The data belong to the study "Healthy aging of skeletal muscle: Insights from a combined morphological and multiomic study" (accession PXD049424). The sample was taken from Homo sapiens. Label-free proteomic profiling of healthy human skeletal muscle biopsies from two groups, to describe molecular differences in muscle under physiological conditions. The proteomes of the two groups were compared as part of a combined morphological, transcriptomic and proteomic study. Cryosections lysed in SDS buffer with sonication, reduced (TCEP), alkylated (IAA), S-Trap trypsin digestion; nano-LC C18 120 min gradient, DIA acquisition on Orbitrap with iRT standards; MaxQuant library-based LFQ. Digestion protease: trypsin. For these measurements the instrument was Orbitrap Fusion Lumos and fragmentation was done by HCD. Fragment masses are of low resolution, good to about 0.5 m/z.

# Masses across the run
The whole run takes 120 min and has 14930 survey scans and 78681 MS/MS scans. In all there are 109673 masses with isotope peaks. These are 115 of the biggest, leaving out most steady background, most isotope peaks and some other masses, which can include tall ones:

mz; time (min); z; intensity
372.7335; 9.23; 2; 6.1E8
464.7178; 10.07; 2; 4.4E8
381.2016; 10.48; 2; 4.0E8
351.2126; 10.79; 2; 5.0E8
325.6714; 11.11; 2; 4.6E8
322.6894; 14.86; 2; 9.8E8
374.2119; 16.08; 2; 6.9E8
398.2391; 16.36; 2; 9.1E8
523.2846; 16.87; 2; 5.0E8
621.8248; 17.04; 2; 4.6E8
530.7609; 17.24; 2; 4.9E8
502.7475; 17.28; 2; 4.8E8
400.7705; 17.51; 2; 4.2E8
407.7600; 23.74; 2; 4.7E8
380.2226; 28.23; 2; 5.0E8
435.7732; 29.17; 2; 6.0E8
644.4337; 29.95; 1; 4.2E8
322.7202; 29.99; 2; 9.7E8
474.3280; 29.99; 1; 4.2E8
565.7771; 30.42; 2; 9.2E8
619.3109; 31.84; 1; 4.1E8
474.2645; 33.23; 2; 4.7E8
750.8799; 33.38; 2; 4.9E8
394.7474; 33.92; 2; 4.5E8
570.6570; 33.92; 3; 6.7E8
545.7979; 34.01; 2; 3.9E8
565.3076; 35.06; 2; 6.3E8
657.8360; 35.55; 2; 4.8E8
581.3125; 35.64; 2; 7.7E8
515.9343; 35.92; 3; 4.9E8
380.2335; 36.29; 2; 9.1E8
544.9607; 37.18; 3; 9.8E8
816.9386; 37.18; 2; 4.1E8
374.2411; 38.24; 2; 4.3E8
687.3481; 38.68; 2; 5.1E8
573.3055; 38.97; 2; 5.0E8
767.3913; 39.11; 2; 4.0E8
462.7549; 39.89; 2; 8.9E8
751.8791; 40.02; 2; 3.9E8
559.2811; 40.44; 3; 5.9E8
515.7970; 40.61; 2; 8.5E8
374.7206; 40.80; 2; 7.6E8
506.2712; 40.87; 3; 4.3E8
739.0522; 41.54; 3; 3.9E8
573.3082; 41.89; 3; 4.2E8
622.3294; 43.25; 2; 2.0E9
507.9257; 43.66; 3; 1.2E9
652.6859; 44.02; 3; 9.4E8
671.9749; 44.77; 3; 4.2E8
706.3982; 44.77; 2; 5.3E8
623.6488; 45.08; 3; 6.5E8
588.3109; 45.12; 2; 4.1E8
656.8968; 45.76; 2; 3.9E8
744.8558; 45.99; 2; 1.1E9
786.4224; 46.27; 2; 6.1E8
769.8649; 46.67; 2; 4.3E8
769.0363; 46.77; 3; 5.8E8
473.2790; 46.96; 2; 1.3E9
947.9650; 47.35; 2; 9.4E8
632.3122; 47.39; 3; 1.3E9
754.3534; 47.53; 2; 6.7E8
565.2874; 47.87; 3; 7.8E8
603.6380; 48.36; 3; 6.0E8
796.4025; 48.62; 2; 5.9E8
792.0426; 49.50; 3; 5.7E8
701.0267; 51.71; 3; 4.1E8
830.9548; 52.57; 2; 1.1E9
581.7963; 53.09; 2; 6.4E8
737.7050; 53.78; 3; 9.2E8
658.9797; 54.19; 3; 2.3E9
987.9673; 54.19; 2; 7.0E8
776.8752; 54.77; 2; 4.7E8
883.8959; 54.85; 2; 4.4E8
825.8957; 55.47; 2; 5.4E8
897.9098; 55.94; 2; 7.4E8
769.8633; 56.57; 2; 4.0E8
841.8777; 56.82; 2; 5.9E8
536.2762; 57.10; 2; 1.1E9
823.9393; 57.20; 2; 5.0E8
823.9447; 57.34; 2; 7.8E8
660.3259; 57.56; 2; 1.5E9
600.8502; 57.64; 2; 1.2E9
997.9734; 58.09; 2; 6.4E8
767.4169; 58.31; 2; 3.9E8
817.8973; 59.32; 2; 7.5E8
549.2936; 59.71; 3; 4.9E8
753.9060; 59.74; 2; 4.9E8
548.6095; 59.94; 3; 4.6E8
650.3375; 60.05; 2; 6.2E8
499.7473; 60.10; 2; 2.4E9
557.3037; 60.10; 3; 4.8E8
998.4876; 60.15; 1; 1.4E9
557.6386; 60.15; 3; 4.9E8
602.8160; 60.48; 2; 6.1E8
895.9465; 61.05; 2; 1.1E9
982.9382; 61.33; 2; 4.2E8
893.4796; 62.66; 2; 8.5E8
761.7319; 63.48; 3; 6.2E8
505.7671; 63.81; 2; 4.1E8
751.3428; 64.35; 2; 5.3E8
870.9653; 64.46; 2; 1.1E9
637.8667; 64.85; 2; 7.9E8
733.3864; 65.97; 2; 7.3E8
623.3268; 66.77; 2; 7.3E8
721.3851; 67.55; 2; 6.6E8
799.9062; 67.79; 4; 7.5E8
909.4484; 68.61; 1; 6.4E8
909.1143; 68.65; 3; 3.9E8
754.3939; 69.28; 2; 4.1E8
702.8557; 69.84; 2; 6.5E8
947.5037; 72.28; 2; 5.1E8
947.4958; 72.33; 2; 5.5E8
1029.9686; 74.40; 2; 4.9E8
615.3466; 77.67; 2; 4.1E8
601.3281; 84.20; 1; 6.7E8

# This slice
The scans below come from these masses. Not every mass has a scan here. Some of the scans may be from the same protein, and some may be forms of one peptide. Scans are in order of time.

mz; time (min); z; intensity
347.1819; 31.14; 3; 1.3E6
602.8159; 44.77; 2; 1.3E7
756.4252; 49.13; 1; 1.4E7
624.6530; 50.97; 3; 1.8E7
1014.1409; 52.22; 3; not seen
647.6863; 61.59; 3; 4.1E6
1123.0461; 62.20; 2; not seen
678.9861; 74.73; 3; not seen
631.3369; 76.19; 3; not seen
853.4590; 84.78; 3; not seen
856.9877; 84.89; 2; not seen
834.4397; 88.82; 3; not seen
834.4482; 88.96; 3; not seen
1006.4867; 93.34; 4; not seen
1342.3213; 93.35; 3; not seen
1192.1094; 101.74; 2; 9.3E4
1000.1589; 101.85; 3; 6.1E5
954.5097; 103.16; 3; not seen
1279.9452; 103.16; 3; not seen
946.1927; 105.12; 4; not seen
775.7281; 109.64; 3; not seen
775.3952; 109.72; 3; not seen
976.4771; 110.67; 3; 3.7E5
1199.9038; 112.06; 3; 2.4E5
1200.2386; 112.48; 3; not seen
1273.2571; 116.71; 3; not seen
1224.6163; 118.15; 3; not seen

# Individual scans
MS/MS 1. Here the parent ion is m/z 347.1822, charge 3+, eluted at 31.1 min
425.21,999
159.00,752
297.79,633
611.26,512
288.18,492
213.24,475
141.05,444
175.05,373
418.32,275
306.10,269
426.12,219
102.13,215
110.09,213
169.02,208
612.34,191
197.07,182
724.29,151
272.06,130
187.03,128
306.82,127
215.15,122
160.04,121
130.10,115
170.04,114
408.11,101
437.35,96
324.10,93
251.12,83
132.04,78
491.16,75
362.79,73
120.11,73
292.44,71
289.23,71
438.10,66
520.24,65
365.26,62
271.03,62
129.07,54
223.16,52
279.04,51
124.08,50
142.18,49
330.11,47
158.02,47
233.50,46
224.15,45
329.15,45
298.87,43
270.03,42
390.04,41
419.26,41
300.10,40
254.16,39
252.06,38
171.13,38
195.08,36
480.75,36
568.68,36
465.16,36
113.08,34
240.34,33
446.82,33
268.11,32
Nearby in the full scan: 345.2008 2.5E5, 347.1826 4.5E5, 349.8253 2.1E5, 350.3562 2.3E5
Peptide matches: {"EGELWHIR": "99%"}
Ion assignments: 110.09 (immonium H), 158.02 (y1-NH3), 159.00 (immonium W), 169.02 (b2-H2O), 175.05 (y1), 187.03 (b2), 213.24 (y3++), 215.15 (b4++), 288.18 (y2), 306.10 (y4++), 362.79 (y5++), 408.11 (y3-NH3), 418.32 (y6-H2O++), 425.21 (y3), 426.12 (y3 isotope), 611.26 (y4), 612.34 (y4 isotope), 724.29 (y5)

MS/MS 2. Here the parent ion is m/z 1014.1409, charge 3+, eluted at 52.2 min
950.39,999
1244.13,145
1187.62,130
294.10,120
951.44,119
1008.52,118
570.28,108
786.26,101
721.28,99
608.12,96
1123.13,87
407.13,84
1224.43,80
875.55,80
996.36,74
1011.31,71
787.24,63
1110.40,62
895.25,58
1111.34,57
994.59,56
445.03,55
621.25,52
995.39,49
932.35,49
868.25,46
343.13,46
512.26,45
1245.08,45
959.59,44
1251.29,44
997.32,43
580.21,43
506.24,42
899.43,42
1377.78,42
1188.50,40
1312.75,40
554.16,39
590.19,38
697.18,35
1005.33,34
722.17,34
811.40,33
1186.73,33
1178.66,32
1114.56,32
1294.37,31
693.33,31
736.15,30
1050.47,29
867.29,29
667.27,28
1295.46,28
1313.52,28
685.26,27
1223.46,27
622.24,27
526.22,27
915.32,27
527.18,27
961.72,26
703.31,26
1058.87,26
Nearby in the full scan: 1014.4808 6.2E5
Peptide matches: {"GVMEHLEQQ[+0.9840]AQGFPEEFRDSPDVTHR": "20%", "GVMEHLEQ[+0.9840]QAQGFPEEFRDSPDVTHR": "10%", "GVMEHLEQQAQ[+0.9840]GFPEEFRDSPDVTHR": "5%", "something else": "65%"}
The peaks do not settle the modification site.
Ion assignments (top candidate): 294.10 (y2-H2O), 512.26 (y4), 554.16 (b5), 667.27 (b6), 786.26 (y20-H2O+++), 811.40 (y7), 875.55 (y22+++), 994.59 (y17++), 1008.52 (prec-H2O+++), 1123.13 (y19++), 1187.62 (y20++), 1224.43 (a11), 1244.13 (y21++), 1312.75 (y22++)

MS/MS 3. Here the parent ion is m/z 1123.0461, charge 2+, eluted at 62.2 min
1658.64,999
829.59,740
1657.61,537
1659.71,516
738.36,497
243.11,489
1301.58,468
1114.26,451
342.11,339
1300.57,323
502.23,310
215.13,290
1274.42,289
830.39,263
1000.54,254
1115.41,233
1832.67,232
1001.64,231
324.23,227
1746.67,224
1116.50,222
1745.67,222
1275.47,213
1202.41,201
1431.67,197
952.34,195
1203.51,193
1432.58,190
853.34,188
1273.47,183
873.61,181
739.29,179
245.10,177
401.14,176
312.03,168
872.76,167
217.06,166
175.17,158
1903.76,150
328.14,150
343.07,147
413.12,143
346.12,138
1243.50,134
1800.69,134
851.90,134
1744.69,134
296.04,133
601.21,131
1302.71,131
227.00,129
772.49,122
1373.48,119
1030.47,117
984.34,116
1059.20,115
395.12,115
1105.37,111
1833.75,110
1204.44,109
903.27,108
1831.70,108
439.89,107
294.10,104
Peptide matches: {"ELVASSPEMGQ[+0.9840]DFDHVTLLR": "65%", "ELVASSPEMGQDFDHVTLLR via the M+1 peak": "10%", "something else": "25%"}
The 1 Da shift has two readings: isotope or deamidation.
Ion assignments (top candidate): 175.17 (y1), 215.13 (a2), 243.11 (b2), 324.23 (b3-H2O), 342.11 (b3), 395.12 (b4-H2O), 401.14 (y3), 413.12 (b4), 502.23 (y4), 601.21 (y5), 738.36 (y6), 739.29 (y6 isotope), 772.49 (y13-H2O++), 829.59 (y14++), 853.34 (y7), 873.61 (y15++), 952.34 (y17++), 1000.54 (y8), 1114.26 (prec-H2O++), 1301.58 (y11), 1302.71 (y11 isotope), 1658.64 (y14), 1659.71 (y14 isotope), 1745.67 (y15), 1746.67 (y15 isotope), 1832.67 (y16), 1833.75 (y16 isotope), 1903.76 (y17)

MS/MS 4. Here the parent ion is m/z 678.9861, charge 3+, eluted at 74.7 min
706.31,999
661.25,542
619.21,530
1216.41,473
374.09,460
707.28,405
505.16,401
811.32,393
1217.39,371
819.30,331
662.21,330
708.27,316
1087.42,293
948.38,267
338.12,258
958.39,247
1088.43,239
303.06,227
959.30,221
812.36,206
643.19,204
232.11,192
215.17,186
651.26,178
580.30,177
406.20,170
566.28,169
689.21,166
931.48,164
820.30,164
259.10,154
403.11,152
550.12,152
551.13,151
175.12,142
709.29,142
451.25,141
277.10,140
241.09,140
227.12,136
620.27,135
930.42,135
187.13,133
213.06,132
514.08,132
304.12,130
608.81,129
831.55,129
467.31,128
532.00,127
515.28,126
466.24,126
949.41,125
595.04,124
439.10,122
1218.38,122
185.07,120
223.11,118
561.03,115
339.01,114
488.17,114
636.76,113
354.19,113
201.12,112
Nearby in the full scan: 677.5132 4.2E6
Peptide matches: {"ISHLEQCFEELSNMAAGR": "99%"}
Ion assignments: 175.12 (y1), 201.12 (b2), 232.11 (y2), 303.06 (y3), 338.12 (b3), 374.09 (y4), 406.20 (b7++), 451.25 (b4), 488.17 (y5-NH3), 505.16 (y5), 580.30 (b5), 608.81 (b10++), 619.21 (y6), 620.27 (y6 isotope), 689.21 (y7-NH3), 706.31 (y7), 707.28 (y7 isotope), 811.32 (b7), 812.36 (b7 isotope), 819.30 (y8), 820.30 (y8 isotope), 831.55 (b14++), 930.42 (a8 or y9-H2O), 948.38 (y9), 949.41 (y9 isotope), 958.39 (b8), 1087.42 (b9), 1088.43 (b9 isotope), 1216.41 (b10), 1217.39 (b10 isotope)

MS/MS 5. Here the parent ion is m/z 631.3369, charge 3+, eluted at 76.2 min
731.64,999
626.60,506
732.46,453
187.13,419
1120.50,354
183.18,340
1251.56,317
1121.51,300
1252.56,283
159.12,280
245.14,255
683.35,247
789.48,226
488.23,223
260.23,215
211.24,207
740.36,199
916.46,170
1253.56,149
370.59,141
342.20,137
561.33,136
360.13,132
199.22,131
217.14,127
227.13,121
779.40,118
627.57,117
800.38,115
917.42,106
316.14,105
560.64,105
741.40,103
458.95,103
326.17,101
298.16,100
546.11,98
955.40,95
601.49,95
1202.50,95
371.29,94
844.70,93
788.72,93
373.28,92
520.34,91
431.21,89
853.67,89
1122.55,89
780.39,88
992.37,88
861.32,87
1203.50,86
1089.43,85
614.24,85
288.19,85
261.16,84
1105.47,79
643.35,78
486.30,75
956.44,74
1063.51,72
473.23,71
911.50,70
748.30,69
Peptide matches: {"MVSLPPPQSDVTLPGPTR": "90%"}
Ion assignments: 187.13 (y3++), 371.29 (y7++), 373.28 (y3), 431.21 (b4), 626.60 (b12++), 683.35 (b13++ or y13++), 731.64 (y14++), 955.40 (y9), 956.44 (y9 isotope)

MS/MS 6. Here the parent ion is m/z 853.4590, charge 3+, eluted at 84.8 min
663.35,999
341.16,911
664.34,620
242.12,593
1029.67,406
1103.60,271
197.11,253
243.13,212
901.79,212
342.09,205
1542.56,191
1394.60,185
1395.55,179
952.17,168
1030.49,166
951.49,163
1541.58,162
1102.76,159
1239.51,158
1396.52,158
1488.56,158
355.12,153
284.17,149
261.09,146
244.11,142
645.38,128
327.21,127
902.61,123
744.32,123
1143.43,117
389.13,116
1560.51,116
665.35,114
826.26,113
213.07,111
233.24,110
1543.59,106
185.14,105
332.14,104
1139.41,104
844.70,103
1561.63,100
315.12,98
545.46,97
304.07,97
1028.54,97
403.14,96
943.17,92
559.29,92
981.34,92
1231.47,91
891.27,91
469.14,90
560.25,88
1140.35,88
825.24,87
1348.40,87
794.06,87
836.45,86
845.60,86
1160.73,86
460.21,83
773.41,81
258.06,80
Peptide matches: {"AAVLFGVVNTVAC[+57.0215]LDHLDPPQPPK": "90%"}
Ion assignments: 242.12 (b3), 244.11 (y2), 327.21 (a4), 332.14 (y6++), 341.16 (y3), 355.12 (b4), 469.14 (y4), 559.29 (b6), 645.38 (y6-H2O), 663.35 (y6), 744.32 (y13++), 794.06 (y14++), 844.70 (y15++), 891.27 (b17++ or y8), 901.79 (y16++), 1028.54 (y9), 1102.76 (y20++), 1143.43 (y10)

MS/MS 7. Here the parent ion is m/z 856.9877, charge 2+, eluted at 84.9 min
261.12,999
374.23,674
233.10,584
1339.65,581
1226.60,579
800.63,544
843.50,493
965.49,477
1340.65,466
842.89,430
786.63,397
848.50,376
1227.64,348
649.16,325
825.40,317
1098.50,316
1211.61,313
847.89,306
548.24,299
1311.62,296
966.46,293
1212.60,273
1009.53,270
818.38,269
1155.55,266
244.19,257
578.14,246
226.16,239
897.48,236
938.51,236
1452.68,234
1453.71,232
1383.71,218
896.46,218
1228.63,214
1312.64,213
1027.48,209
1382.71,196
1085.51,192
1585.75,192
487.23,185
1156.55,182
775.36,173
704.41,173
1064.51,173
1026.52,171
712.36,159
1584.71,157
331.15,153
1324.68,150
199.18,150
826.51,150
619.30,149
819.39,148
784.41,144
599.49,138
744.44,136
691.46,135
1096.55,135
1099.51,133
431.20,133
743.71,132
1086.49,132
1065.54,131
Peptide matches: {"ANKQTAEVALANLKNK": "70%", "something else": "30%"}
Ion assignments: 244.19 (y2-NH3), 261.12 (y2), 800.63 (y7), 847.89 (prec-H2O++), 896.46 (b9-NH3), 1009.53 (b10-NH3), 1026.52 (b10), 1211.61 (b12), 1212.60 (b12 isotope), 1324.68 (b13), 1382.71 (y13-NH3), 1452.68 (b14), 1453.71 (b14 isotope)

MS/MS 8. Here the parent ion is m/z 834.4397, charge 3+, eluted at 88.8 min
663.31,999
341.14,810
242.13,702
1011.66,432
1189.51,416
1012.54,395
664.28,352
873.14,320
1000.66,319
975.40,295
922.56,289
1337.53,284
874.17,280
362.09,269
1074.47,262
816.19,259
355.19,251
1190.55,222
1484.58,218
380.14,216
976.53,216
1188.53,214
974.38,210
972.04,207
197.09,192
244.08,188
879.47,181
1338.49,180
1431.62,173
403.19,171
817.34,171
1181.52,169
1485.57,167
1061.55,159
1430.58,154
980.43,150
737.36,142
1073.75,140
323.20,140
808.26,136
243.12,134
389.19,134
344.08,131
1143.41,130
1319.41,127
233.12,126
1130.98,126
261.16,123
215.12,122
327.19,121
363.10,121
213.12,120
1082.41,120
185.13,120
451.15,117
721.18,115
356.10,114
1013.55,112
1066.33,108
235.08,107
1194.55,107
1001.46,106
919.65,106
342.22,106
Compared with scan 6, the neutral mass is about 57.06 Da lighter. Shared peaks include that scan's b3, b4, y2, y3, y6 and y10. Moved by the same mass, divided by the ion's charge: scan 6's y15++ to 816.19, y16++ to 873.14, y20++ to 1074.47.
Peptide matches: {"AAVLFGVVNTVACLDHLDPPQPPK": "90%"}
Ion assignments: 235.08 (y4++), 242.13 (b3), 244.08 (y2), 323.20 (y3-H2O), 327.19 (a4), 341.14 (y3), 355.19 (b4), 451.15 (y4-H2O), 663.31 (y6), 664.28 (y6 isotope), 737.36 (b15++), 816.19 (y15++), 873.14 (y16++), 922.56 (y17++), 972.04 (y18++), 1000.66 (y19++), 1074.47 (y20++), 1130.98 (y21++), 1143.41 (y10), 1430.58 (y13), 1431.62 (y13 isotope)

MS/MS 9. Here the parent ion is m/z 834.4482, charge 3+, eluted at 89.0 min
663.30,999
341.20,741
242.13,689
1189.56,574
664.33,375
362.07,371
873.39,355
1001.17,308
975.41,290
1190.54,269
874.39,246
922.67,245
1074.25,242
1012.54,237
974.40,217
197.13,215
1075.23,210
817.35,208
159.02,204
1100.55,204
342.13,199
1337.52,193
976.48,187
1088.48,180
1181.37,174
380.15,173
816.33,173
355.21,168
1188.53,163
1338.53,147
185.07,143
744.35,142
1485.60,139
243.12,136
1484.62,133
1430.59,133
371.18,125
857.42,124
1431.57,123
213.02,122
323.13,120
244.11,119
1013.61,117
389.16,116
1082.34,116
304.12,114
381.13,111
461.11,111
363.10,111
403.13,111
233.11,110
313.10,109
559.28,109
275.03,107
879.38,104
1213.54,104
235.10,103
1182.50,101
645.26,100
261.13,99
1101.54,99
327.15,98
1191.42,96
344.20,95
The same precursor as scan 8 and at about the same time. Recurring here: that scan's y3, y4++, y6, y13, y15++, y16++, y17++ and y20++.
Peptide matches: {"AAVLFGVVNTVACLDHLDPPQPPK": "90%"}
Ion assignments: 235.10 (y4++), 242.13 (b3), 341.20 (y3), 355.21 (b4), 559.28 (b6), 645.26 (y6-H2O), 663.30 (y6), 664.33 (y6 isotope), 816.33 (y15++), 873.39 (y16++), 922.67 (y17++), 1074.25 (y20++), 1430.59 (y13), 1431.57 (y13 isotope)

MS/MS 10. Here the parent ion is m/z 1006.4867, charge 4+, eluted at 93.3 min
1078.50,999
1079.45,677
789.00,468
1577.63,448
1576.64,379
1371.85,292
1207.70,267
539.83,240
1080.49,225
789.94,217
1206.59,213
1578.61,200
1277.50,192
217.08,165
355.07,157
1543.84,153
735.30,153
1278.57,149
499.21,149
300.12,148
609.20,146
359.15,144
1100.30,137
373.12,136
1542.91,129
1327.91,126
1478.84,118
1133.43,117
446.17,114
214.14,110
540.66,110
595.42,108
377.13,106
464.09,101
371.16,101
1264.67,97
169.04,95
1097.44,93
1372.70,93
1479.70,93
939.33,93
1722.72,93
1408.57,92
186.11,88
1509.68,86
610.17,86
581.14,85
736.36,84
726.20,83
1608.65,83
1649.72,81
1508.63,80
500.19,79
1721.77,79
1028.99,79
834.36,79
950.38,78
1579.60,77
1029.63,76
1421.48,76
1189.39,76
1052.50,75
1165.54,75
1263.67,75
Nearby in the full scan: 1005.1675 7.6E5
Peptide matches: {"DTC[+57.0215]SYVNVEDVSGAISHLSLGEIPAMAQPFVSSEERK": "90%"}
Ion assignments: 217.08 (b2), 359.15 (b3-H2O or y6-H2O++), 377.13 (b3), 446.17 (b4-H2O), 464.09 (b4), 539.83 (y9++), 609.20 (b5-H2O), 726.20 (b6), 735.30 (y6), 736.36 (y6 isotope), 789.00 (y14++), 834.36 (y7), 939.33 (b8), 1028.99 (y29+++), 1029.63 (y19-H2O++), 1078.50 (y9), 1079.45 (y9 isotope), 1165.54 (b10-H2O), 1206.59 (y10), 1277.50 (y11), 1278.57 (y11 isotope), 1327.91 (y25++), 1408.57 (y12 or b13-H2O), 1479.70 (y13), 1542.91 (y29++), 1576.64 (y14), 1577.63 (y14 isotope), 1649.72 (y31++), 1722.72 (b33-H2O++)

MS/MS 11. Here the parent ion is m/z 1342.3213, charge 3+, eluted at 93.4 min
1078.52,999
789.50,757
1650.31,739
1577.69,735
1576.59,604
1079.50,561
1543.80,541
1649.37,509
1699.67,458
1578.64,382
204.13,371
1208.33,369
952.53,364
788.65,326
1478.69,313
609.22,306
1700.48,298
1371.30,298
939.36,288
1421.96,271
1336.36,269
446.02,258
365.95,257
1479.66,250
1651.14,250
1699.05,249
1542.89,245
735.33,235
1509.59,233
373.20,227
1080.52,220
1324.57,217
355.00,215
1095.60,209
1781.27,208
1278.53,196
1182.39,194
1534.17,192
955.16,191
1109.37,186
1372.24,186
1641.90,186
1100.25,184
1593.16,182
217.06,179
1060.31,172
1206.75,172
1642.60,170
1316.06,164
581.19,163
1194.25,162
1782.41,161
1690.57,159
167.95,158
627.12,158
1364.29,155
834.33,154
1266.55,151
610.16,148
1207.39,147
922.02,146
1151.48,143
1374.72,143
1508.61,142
Peptide matches: {"DTC[+57.0215]SYVNVEDVSGAISHLSLGEIPAMAQPFVSSEERK via the M+2 peak": "70%", "DTC[+57.0215]SYVNVEDVSGAISHLSLGEIPAMAQ[+0.9840]PFVSSEERK via the M+1 peak": "15%"}
The 1 Da shift has two readings: isotope or deamidation.
Ion assignments (top candidate): 217.06 (b2), 446.02 (b4-H2O), 609.22 (b5-H2O), 610.16 (b5-H2O isotope), 627.12 (b5), 735.33 (y6), 834.33 (y7), 939.36 (b8), 1078.52 (y9), 1079.50 (y9 isotope), 1206.75 (y10), 1207.39 (y22++), 1371.30 (y26++), 1478.69 (y28++), 1542.89 (y29++), 1576.59 (y14), 1577.69 (y14 isotope), 1649.37 (y31++), 1699.05 (y32++)

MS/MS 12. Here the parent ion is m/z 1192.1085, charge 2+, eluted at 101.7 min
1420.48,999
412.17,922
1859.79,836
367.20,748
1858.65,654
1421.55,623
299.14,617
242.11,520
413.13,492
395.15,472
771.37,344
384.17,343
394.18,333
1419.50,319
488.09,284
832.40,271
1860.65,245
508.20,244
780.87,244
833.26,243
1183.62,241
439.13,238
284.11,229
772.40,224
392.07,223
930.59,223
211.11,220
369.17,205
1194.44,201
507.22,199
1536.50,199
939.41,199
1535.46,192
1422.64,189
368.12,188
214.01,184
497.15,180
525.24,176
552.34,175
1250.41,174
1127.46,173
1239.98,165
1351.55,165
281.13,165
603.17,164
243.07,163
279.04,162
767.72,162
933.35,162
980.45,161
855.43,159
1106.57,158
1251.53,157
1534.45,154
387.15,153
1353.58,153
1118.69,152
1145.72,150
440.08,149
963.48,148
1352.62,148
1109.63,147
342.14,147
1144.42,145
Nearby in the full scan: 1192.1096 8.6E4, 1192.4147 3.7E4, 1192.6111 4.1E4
Peptide matches: {"QLGIIPLLDPEDVFTEN[+0.9840]PDEK": "85%", "something else": "15%"}
Ion assignments: 214.01 (a2), 242.11 (b2), 281.13 (b3-H2O), 299.14 (b3), 384.17 (a4), 394.18 (b4-H2O), 395.15 (b4-NH3), 412.17 (b4), 488.09 (y4), 507.22 (b5-H2O), 508.20 (b5-NH3), 525.24 (b5), 603.17 (y5), 833.26 (y7), 963.48 (b9), 980.45 (y8), 1194.44 (y10), 1420.48 (y12), 1421.55 (y12 isotope), 1535.46 (y13), 1536.50 (y13 isotope), 1858.65 (y16), 1859.79 (y16 isotope)

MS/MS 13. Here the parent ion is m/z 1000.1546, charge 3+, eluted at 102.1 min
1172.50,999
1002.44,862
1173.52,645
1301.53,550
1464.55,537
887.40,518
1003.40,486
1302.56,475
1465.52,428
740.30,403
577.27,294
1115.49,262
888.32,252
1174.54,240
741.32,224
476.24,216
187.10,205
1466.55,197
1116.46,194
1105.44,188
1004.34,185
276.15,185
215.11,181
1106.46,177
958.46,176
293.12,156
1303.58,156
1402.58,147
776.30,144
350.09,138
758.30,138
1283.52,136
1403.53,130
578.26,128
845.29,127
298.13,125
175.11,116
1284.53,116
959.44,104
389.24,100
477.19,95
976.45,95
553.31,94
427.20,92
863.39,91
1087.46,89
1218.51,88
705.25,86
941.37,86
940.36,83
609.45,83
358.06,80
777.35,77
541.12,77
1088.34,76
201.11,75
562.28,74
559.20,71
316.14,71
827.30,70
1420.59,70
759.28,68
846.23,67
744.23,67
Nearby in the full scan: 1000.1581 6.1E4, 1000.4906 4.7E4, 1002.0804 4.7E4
Peptide matches: {"TLSSSTQASIEIDSLYEGIDFYTSITR via the M+1 peak": "85%", "something else": "15%"}
Ion assignments: 175.11 (y1), 187.10 (a2), 215.11 (b2), 276.15 (y2), 389.24 (y3 or b4), 476.24 (y4), 553.31 (b11++), 577.27 (y5 or b6), 705.25 (b7), 740.30 (y6), 741.32 (y6 isotope), 758.30 (b8-H2O or b15-H2O++), 776.30 (b8), 777.35 (b8 isotope), 845.29 (b9-H2O), 863.39 (b9), 887.40 (y7), 888.32 (y7 isotope), 958.46 (b10-H2O), 976.45 (b10), 1002.44 (y8), 1003.40 (y8 isotope), 1087.46 (b11-H2O), 1088.34 (b11-H2O isotope), 1105.44 (b11), 1115.49 (y9), 1116.46 (y9 isotope), 1172.50 (y10), 1173.52 (y10 isotope), 1218.51 (b12), 1283.52 (y11-H2O), 1301.53 (y11), 1302.56 (y11 isotope), 1402.58 (b14-H2O), 1403.53 (b14-H2O isotope), 1420.59 (b14), 1464.55 (y12), 1465.52 (y12 isotope)

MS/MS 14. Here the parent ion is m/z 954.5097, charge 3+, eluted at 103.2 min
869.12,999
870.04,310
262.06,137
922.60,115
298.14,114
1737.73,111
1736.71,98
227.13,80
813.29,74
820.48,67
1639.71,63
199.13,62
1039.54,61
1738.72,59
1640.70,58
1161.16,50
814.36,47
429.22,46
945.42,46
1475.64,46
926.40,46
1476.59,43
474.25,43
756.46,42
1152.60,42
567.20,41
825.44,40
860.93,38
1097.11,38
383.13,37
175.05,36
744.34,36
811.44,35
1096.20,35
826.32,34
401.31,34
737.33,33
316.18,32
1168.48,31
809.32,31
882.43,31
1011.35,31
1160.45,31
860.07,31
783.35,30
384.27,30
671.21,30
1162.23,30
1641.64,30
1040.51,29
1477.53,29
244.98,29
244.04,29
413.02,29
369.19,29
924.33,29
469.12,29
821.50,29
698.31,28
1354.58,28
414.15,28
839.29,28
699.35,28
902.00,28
Peptide matches: {"LIAMLENGLGLPPGMWELLGGPKPDSR": "99%"}
Ion assignments: 175.05 (y1), 199.13 (a2), 227.13 (b2), 244.04 (y2-H2O), 262.06 (y2), 298.14 (b3), 429.22 (b4), 474.25 (y4), 671.21 (b6), 756.46 (y7), 813.29 (y8), 820.48 (y15++), 825.44 (b8-NH3), 869.12 (y16++), 926.40 (y9), 1039.54 (y10), 1040.51 (y10 isotope), 1096.20 (y21++), 1160.45 (y22++), 1168.48 (y11), 1354.58 (y12), 1639.71 (y15), 1640.70 (y15 isotope), 1736.71 (y16), 1737.73 (y16 isotope)

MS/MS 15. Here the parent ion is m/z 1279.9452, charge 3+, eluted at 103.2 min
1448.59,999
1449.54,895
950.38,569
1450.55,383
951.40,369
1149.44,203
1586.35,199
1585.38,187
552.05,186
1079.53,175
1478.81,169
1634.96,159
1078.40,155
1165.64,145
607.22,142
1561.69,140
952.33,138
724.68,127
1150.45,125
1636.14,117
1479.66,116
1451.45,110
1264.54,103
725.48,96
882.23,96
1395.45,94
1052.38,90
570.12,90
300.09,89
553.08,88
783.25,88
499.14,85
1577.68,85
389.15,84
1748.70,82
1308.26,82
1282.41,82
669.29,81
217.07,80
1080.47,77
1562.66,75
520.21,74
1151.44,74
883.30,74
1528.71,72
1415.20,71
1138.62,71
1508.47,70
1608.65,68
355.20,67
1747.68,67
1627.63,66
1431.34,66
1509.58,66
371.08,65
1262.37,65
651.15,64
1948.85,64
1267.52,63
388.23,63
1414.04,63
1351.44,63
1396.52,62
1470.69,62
Peptide matches: {"DTCSYVNVEDVSGAISHLSLGEIPAMAQPFVSSEER": "90%"}
Ion assignments: 217.07 (b2 or y3++), 520.21 (y4), 552.05 (b5-H2O), 553.08 (b5-H2O isotope), 570.12 (b5), 607.22 (y5), 651.15 (b6-H2O), 669.29 (b6), 724.68 (y13++), 783.25 (b7), 882.23 (b8), 950.38 (y8), 951.40 (y8 isotope), 1078.40 (y9), 1149.44 (y10), 1150.45 (y10 isotope), 1414.04 (y27++), 1448.59 (y13), 1449.54 (y13 isotope), 1478.81 (y28++), 1528.71 (y29++), 1561.69 (y14), 1562.66 (y14 isotope), 1585.38 (y30++), 1634.96 (y31++), 1747.68 (y16), 1748.70 (y16 isotope)

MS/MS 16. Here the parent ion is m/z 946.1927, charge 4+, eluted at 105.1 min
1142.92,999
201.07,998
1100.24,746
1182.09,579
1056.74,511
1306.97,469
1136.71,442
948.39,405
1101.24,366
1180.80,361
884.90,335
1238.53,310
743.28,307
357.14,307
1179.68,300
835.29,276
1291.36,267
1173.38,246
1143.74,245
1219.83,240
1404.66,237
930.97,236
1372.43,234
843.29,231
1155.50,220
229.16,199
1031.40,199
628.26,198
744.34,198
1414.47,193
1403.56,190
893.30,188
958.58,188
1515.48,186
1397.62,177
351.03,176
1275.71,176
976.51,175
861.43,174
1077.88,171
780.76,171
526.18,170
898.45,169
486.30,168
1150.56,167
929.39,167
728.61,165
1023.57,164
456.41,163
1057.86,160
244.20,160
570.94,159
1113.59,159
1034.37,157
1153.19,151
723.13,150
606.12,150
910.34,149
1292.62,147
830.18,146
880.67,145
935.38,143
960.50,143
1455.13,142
Peptide matches: {"DLQEEVDELVHLYGLEDDHELGDEFVDENIPR": "90%"}
Ion assignments: 201.07 (a2), 229.16 (b2), 357.14 (b3), 486.30 (b4), 628.26 (y5), 743.28 (y6), 958.58 (b8), 1023.57 (y26+++), 1056.74 (y27+++ or b18++), 1100.24 (y19++), 1142.92 (y29+++), 1238.53 (y21++), 1306.97 (y22++), 1397.62 (b24++), 1403.56 (y12)

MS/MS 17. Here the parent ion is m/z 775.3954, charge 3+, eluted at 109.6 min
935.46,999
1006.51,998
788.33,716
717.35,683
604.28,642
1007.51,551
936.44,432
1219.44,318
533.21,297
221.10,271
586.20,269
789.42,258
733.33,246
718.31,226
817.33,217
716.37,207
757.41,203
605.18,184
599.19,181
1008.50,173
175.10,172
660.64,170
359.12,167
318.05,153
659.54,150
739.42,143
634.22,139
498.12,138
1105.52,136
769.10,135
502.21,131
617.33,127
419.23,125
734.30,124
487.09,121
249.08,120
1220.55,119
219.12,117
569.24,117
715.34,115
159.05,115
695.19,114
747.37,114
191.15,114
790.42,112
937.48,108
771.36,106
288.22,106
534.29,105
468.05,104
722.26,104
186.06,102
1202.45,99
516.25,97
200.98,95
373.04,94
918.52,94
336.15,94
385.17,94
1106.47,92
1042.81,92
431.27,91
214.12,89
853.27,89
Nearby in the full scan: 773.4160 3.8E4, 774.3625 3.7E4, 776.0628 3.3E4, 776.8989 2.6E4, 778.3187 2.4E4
Peptide matches: {"TFSLANVGADENVAFALANMLR": "99%"}
Ion assignments: 175.10 (y1), 221.10 (a2), 249.08 (b2), 288.22 (y2), 318.05 (b3-H2O), 336.15 (b3), 359.12 (y6++), 419.23 (y3), 431.27 (b4-H2O or b9++), 502.21 (b5-H2O), 516.25 (y4-NH3), 533.21 (y4), 534.29 (y4 isotope), 604.28 (y5), 605.18 (y5 isotope), 634.22 (b6), 695.19 (b14++), 715.34 (b7-H2O), 717.35 (y6), 718.31 (y6 isotope), 733.33 (b7), 734.30 (b7 isotope), 769.10 (b15++), 771.36 (y7-NH3), 788.33 (y7), 789.42 (y7 isotope), 935.46 (y8), 936.44 (y8 isotope), 1006.51 (y9), 1007.51 (y9 isotope), 1105.52 (y10), 1106.47 (y10 isotope), 1219.44 (b12), 1220.55 (b12 isotope)

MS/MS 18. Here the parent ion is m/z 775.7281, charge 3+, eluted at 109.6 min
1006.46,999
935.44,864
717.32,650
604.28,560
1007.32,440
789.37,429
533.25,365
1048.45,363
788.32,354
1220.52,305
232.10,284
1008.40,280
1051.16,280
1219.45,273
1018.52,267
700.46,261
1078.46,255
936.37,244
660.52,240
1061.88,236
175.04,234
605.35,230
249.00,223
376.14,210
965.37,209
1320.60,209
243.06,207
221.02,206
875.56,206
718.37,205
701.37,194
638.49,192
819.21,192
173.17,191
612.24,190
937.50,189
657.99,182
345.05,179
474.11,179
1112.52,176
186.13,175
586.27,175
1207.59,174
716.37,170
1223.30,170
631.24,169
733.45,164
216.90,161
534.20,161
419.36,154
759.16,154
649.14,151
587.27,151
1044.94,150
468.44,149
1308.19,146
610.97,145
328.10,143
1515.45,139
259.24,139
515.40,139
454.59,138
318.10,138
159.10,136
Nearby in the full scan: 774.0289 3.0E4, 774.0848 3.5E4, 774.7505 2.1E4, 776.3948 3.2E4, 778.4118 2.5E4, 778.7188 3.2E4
Peptide matches: {"TFSLANVGADENVAFALANMLR via the M+1 peak": "65%", "TFSLAN[+0.9840]VGADENVAFALANMLR": "10%", "TFSLANVGADEN[+0.9840]VAFALANMLR": "10%", "something else": "15%"}
Ion assignments (top candidate): 175.04 (y1), 221.02 (a2), 249.00 (b2), 318.10 (b3-H2O), 468.44 (y8++), 533.25 (y4), 534.20 (y4 isotope), 586.27 (y5-H2O), 604.28 (y5), 605.35 (y5 isotope), 716.37 (b7-NH3), 717.32 (y6), 718.37 (y6 isotope), 733.45 (b7), 788.32 (y7), 935.44 (y8), 936.37 (y8 isotope), 1006.46 (y9), 1007.32 (y9 isotope), 1112.52 (y21++), 1219.45 (b12)

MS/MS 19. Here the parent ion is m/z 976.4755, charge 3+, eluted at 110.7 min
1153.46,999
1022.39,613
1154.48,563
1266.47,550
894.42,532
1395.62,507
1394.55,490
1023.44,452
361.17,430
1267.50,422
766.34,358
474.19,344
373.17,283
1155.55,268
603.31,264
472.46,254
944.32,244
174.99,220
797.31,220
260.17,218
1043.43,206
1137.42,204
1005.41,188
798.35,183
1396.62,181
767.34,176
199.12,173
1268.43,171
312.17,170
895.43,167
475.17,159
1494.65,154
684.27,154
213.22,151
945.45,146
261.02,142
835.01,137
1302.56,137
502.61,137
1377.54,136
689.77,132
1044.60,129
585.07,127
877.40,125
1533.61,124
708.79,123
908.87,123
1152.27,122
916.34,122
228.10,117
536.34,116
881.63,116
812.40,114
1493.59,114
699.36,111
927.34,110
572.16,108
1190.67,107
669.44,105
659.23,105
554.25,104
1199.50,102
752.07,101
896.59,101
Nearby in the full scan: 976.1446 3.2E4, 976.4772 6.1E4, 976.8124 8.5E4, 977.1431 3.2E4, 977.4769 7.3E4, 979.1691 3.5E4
Peptide matches: {"DKEPDVLFVGDSMVQLMQQYEIWR via the M+1 peak": "85%", "something else": "15%"}
Ion assignments: 174.99 (y1), 361.17 (y2), 373.17 (b3), 474.19 (y3), 585.07 (b5), 603.31 (y4), 684.27 (b6), 708.79 (b13-NH3++ or b13-H2O++), 766.34 (y5), 767.34 (y5 isotope), 797.31 (b7), 877.40 (y6-NH3), 894.42 (y6), 895.43 (y6 isotope), 927.34 (b8-NH3), 1005.41 (y7-NH3), 1022.39 (y7), 1023.44 (y7 isotope), 1043.43 (b9), 1044.60 (b9 isotope), 1153.46 (y8), 1154.48 (y8 isotope), 1266.47 (y9), 1267.50 (y9 isotope), 1302.56 (b12), 1377.54 (y10-NH3), 1394.55 (y10), 1395.62 (y10 isotope), 1493.59 (y11)

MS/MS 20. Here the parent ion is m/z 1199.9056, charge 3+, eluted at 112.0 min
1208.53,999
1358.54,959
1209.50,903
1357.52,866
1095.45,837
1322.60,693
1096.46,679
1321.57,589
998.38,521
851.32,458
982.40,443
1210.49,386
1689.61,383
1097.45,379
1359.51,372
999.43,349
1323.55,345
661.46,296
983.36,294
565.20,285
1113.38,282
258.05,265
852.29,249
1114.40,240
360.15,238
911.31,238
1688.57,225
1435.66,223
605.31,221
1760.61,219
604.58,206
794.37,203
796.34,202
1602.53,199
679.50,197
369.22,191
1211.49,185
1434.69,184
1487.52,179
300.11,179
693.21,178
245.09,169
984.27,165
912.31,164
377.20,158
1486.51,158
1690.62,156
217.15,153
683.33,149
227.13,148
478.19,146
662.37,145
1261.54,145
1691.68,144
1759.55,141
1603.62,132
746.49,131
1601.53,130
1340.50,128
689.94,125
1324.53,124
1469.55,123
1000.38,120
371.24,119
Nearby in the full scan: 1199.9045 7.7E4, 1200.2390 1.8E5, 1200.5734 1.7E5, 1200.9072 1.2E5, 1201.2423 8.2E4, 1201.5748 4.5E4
Peptide matches: {"VMEDAHLDAILILGEAFASDEPFDFGTQSTTEK": "99%"}
Ion assignments: 258.05 (y2-H2O), 360.15 (b3 or y3-NH3), 377.20 (y3), 478.19 (y4), 565.20 (y5), 661.46 (b12++), 679.50 (y12++), 683.33 (b6), 693.21 (y6), 746.49 (b14++), 794.37 (y7), 796.34 (b7), 851.32 (y8), 852.29 (y8 isotope), 911.31 (b8), 912.31 (b8 isotope), 982.40 (b9), 983.36 (b9 isotope), 998.38 (y9), 999.43 (y9 isotope), 1095.45 (b10), 1096.46 (b10 isotope), 1113.38 (y10), 1114.40 (y10 isotope), 1208.53 (b11), 1209.50 (b11 isotope), 1321.57 (b12), 1340.50 (y12-NH3), 1357.52 (y12), 1434.69 (b13), 1469.55 (y13-NH3), 1486.51 (y13), 1487.52 (y13 isotope), 1601.53 (y14), 1688.57 (y15), 1759.55 (y16)

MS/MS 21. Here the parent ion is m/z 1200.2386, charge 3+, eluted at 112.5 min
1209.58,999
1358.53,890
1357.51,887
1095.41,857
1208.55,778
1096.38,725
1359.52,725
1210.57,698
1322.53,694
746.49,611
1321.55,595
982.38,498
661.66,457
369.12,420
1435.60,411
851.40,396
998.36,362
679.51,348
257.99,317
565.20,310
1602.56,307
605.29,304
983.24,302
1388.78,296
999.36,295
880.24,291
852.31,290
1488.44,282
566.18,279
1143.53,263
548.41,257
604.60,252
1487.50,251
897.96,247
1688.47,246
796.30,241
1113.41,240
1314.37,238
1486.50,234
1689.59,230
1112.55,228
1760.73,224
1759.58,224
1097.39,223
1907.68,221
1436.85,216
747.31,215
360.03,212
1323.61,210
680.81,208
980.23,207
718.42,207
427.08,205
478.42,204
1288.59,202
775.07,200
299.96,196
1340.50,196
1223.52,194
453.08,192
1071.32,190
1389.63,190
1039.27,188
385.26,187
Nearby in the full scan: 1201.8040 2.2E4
Peptide matches: {"VMEDAHLDAILILGEAFASDEPFDFGTQSTTEK via the M+1 peak": "90%"}
Ion assignments: 360.03 (b3), 548.41 (b10++), 565.20 (y5), 605.29 (b11++), 661.66 (b12++), 679.51 (y12++), 746.49 (b14++), 796.30 (b7), 851.40 (y8), 880.24 (y16++), 982.38 (b9), 983.24 (b9 isotope), 998.36 (y9), 1095.41 (b10), 1096.38 (b10 isotope), 1113.41 (y10), 1208.55 (b11), 1321.55 (b12), 1340.50 (y12-NH3), 1357.51 (y12), 1358.53 (y12 isotope), 1486.50 (y13), 1487.50 (y13 isotope), 1759.58 (y16), 1760.73 (y16 isotope)

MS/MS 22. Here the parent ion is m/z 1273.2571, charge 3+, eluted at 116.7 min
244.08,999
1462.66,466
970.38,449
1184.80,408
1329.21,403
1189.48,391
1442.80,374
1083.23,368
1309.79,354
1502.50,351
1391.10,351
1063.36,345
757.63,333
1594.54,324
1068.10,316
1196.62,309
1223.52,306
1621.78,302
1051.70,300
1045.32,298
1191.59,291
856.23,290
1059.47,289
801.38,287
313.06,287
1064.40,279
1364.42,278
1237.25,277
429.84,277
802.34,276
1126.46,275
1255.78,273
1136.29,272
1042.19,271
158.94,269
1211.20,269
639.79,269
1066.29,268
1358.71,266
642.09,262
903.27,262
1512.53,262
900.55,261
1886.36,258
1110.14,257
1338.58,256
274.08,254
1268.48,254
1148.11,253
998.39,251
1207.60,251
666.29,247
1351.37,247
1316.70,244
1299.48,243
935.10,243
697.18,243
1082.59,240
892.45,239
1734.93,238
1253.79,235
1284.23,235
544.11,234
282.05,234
Peptide matches: {"DANEAQQYYLDADEAEAWIGEQELYVISDEIPK via the M+2 peak": "85%", "something else": "15%"}
Ion assignments: 158.94 (immonium W), 244.08 (y2), 801.38 (y7), 900.55 (y8), 903.27 (b8-NH3), 1042.19 (b18++), 1063.36 (y9), 1064.40 (y9 isotope), 1066.29 (b9-NH3), 1083.23 (b9), 1196.62 (b10), 1255.78 (b22++), 1364.42 (b12-H2O), 1594.54 (y27++)

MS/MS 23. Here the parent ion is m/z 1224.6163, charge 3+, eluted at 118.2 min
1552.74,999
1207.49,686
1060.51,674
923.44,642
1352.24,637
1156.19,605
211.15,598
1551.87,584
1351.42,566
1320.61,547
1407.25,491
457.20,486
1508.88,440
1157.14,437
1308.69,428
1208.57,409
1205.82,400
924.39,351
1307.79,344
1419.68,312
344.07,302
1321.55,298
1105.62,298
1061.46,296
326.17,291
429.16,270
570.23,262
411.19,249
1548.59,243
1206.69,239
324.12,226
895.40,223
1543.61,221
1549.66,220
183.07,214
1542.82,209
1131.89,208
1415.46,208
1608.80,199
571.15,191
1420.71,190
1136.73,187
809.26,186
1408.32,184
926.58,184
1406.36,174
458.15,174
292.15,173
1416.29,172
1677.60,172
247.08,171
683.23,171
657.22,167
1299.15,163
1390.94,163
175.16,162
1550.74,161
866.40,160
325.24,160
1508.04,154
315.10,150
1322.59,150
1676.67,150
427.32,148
Peptide matches: {"MDPLISWQSGFVTGTFDLQEVLFHGGSSFTVLR": "99%"}
Ion assignments: 175.16 (y1), 247.08 (b2), 344.07 (b3), 429.16 (a4), 457.20 (b4), 458.15 (b4 isotope), 570.23 (b5), 657.22 (b6), 809.26 (y7), 866.40 (y8), 895.40 (y16++), 923.44 (y9), 924.39 (y9 isotope), 1060.51 (y10), 1061.46 (y10 isotope), 1105.62 (y20++), 1156.19 (y21++), 1205.82 (y22++), 1207.49 (y11), 1208.57 (y11 isotope), 1299.15 (y24-NH3++ or y24-H2O++), 1307.79 (y24++), 1320.61 (y12), 1321.55 (y12 isotope), 1351.42 (y25++), 1406.36 (y26-H2O++), 1415.46 (y26++), 1419.68 (y13), 1420.71 (y13 isotope), 1508.04 (y27++), 1542.82 (y28-H2O++), 1551.87 (y28++), 1608.80 (y29++)

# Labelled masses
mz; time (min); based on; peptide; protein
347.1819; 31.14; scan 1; EGELWHIR; HHATL
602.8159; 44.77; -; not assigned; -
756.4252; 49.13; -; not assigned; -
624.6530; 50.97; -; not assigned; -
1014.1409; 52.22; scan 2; GVMEHLEQQ[+0.9840]AQGFPEEFRDSPDVTHR (only a guess); SPTB, if the peptide is right
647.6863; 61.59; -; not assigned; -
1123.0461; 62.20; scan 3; ELVASSPEMGQ[+0.9840]DFDHVTLLR (uncertain); SPTB, if the peptide is right
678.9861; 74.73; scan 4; ISHLEQCFEELSNMAAGR; SPTB
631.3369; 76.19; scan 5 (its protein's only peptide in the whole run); MVSLPPPQSDVTLPGPTR; FOXN1 (rests on one peptide)
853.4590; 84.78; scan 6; AAVLFGVVNTVAC[+57.0215]LDHLDPPQPPK; HHATL
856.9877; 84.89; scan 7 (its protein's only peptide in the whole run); ANKQTAEVALANLKNK (uncertain); BICD1, if the peptide is right (rests on one peptide)
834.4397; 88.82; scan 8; AAVLFGVVNTVACLDHLDPPQPPK; HHATL
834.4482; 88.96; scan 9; AAVLFGVVNTVACLDHLDPPQPPK; HHATL
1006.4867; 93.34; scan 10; DTC[+57.0215]SYVNVEDVSGAISHLSLGEIPAMAQPFVSSEERK; a variant or close relative of GYG1
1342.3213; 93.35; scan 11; DTC[+57.0215]SYVNVEDVSGAISHLSLGEIPAMAQPFVSSEERK via the M+2 peak (uncertain); a variant or close relative of GYG1
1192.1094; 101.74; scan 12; QLGIIPLLDPEDVFTEN[+0.9840]PDEK; SPTB
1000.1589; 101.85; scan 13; TLSSSTQASIEIDSLYEGIDFYTSITR via the M+1 peak; HSPA8
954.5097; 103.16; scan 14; LIAMLENGLGLPPGMWELLGGPKPDSR; LMOD3
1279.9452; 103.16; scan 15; DTCSYVNVEDVSGAISHLSLGEIPAMAQPFVSSEER; a variant or close relative of GYG1
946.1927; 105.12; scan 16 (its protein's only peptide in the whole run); DLQEEVDELVHLYGLEDDHELGDEFVDENIPR; FSD2 (rests on one peptide)
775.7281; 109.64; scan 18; TFSLANVGADENVAFALANMLR via the M+1 peak (modification uncertain); LMOD3
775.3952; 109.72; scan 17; TFSLANVGADENVAFALANMLR; LMOD3
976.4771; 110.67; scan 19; DKEPDVLFVGDSMVQLMQQYEIWR via the M+1 peak; PAFAH1B2
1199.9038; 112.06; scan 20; VMEDAHLDAILILGEAFASDEPFDFGTQSTTEK; COQ8A
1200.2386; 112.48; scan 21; VMEDAHLDAILILGEAFASDEPFDFGTQSTTEK via the M+1 peak; COQ8A
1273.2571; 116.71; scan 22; DANEAQQYYLDADEAEAWIGEQELYVISDEIPK via the M+2 peak; SPTB
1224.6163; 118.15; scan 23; MDPLISWQSGFVTGTFDLQEVLFHGGSSFTVLR; HHATL

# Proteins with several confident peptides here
- Scans 1, 6, 8, 9 and 23: 3 peptides of Protein-cysteine N-palmitoyltransferase HHAT-like protein (HHATL, Q9HCP6). These scans cover residues 154-186, 241-248 and 303-326 of its 504 residues.
- Scans 4, 12 and 22: 3 peptides of Spectrin beta chain, erythrocytic (SPTB, P11277). These scans cover residues 244-264, 612-629 and 1582-1614 of its 2137 residues. Scans 2 and 3 may belong here too.
- Scans 10, 11 and 15: 2 peptides of Glycogenin-1 (GYG1, P46976) or of its close relatives.
- Scans 14, 17 and 18: 2 peptides of Leiomodin-3 (LMOD3, Q0VAK6). These scans cover residues 286-307 and 416-442 of its 560 residues.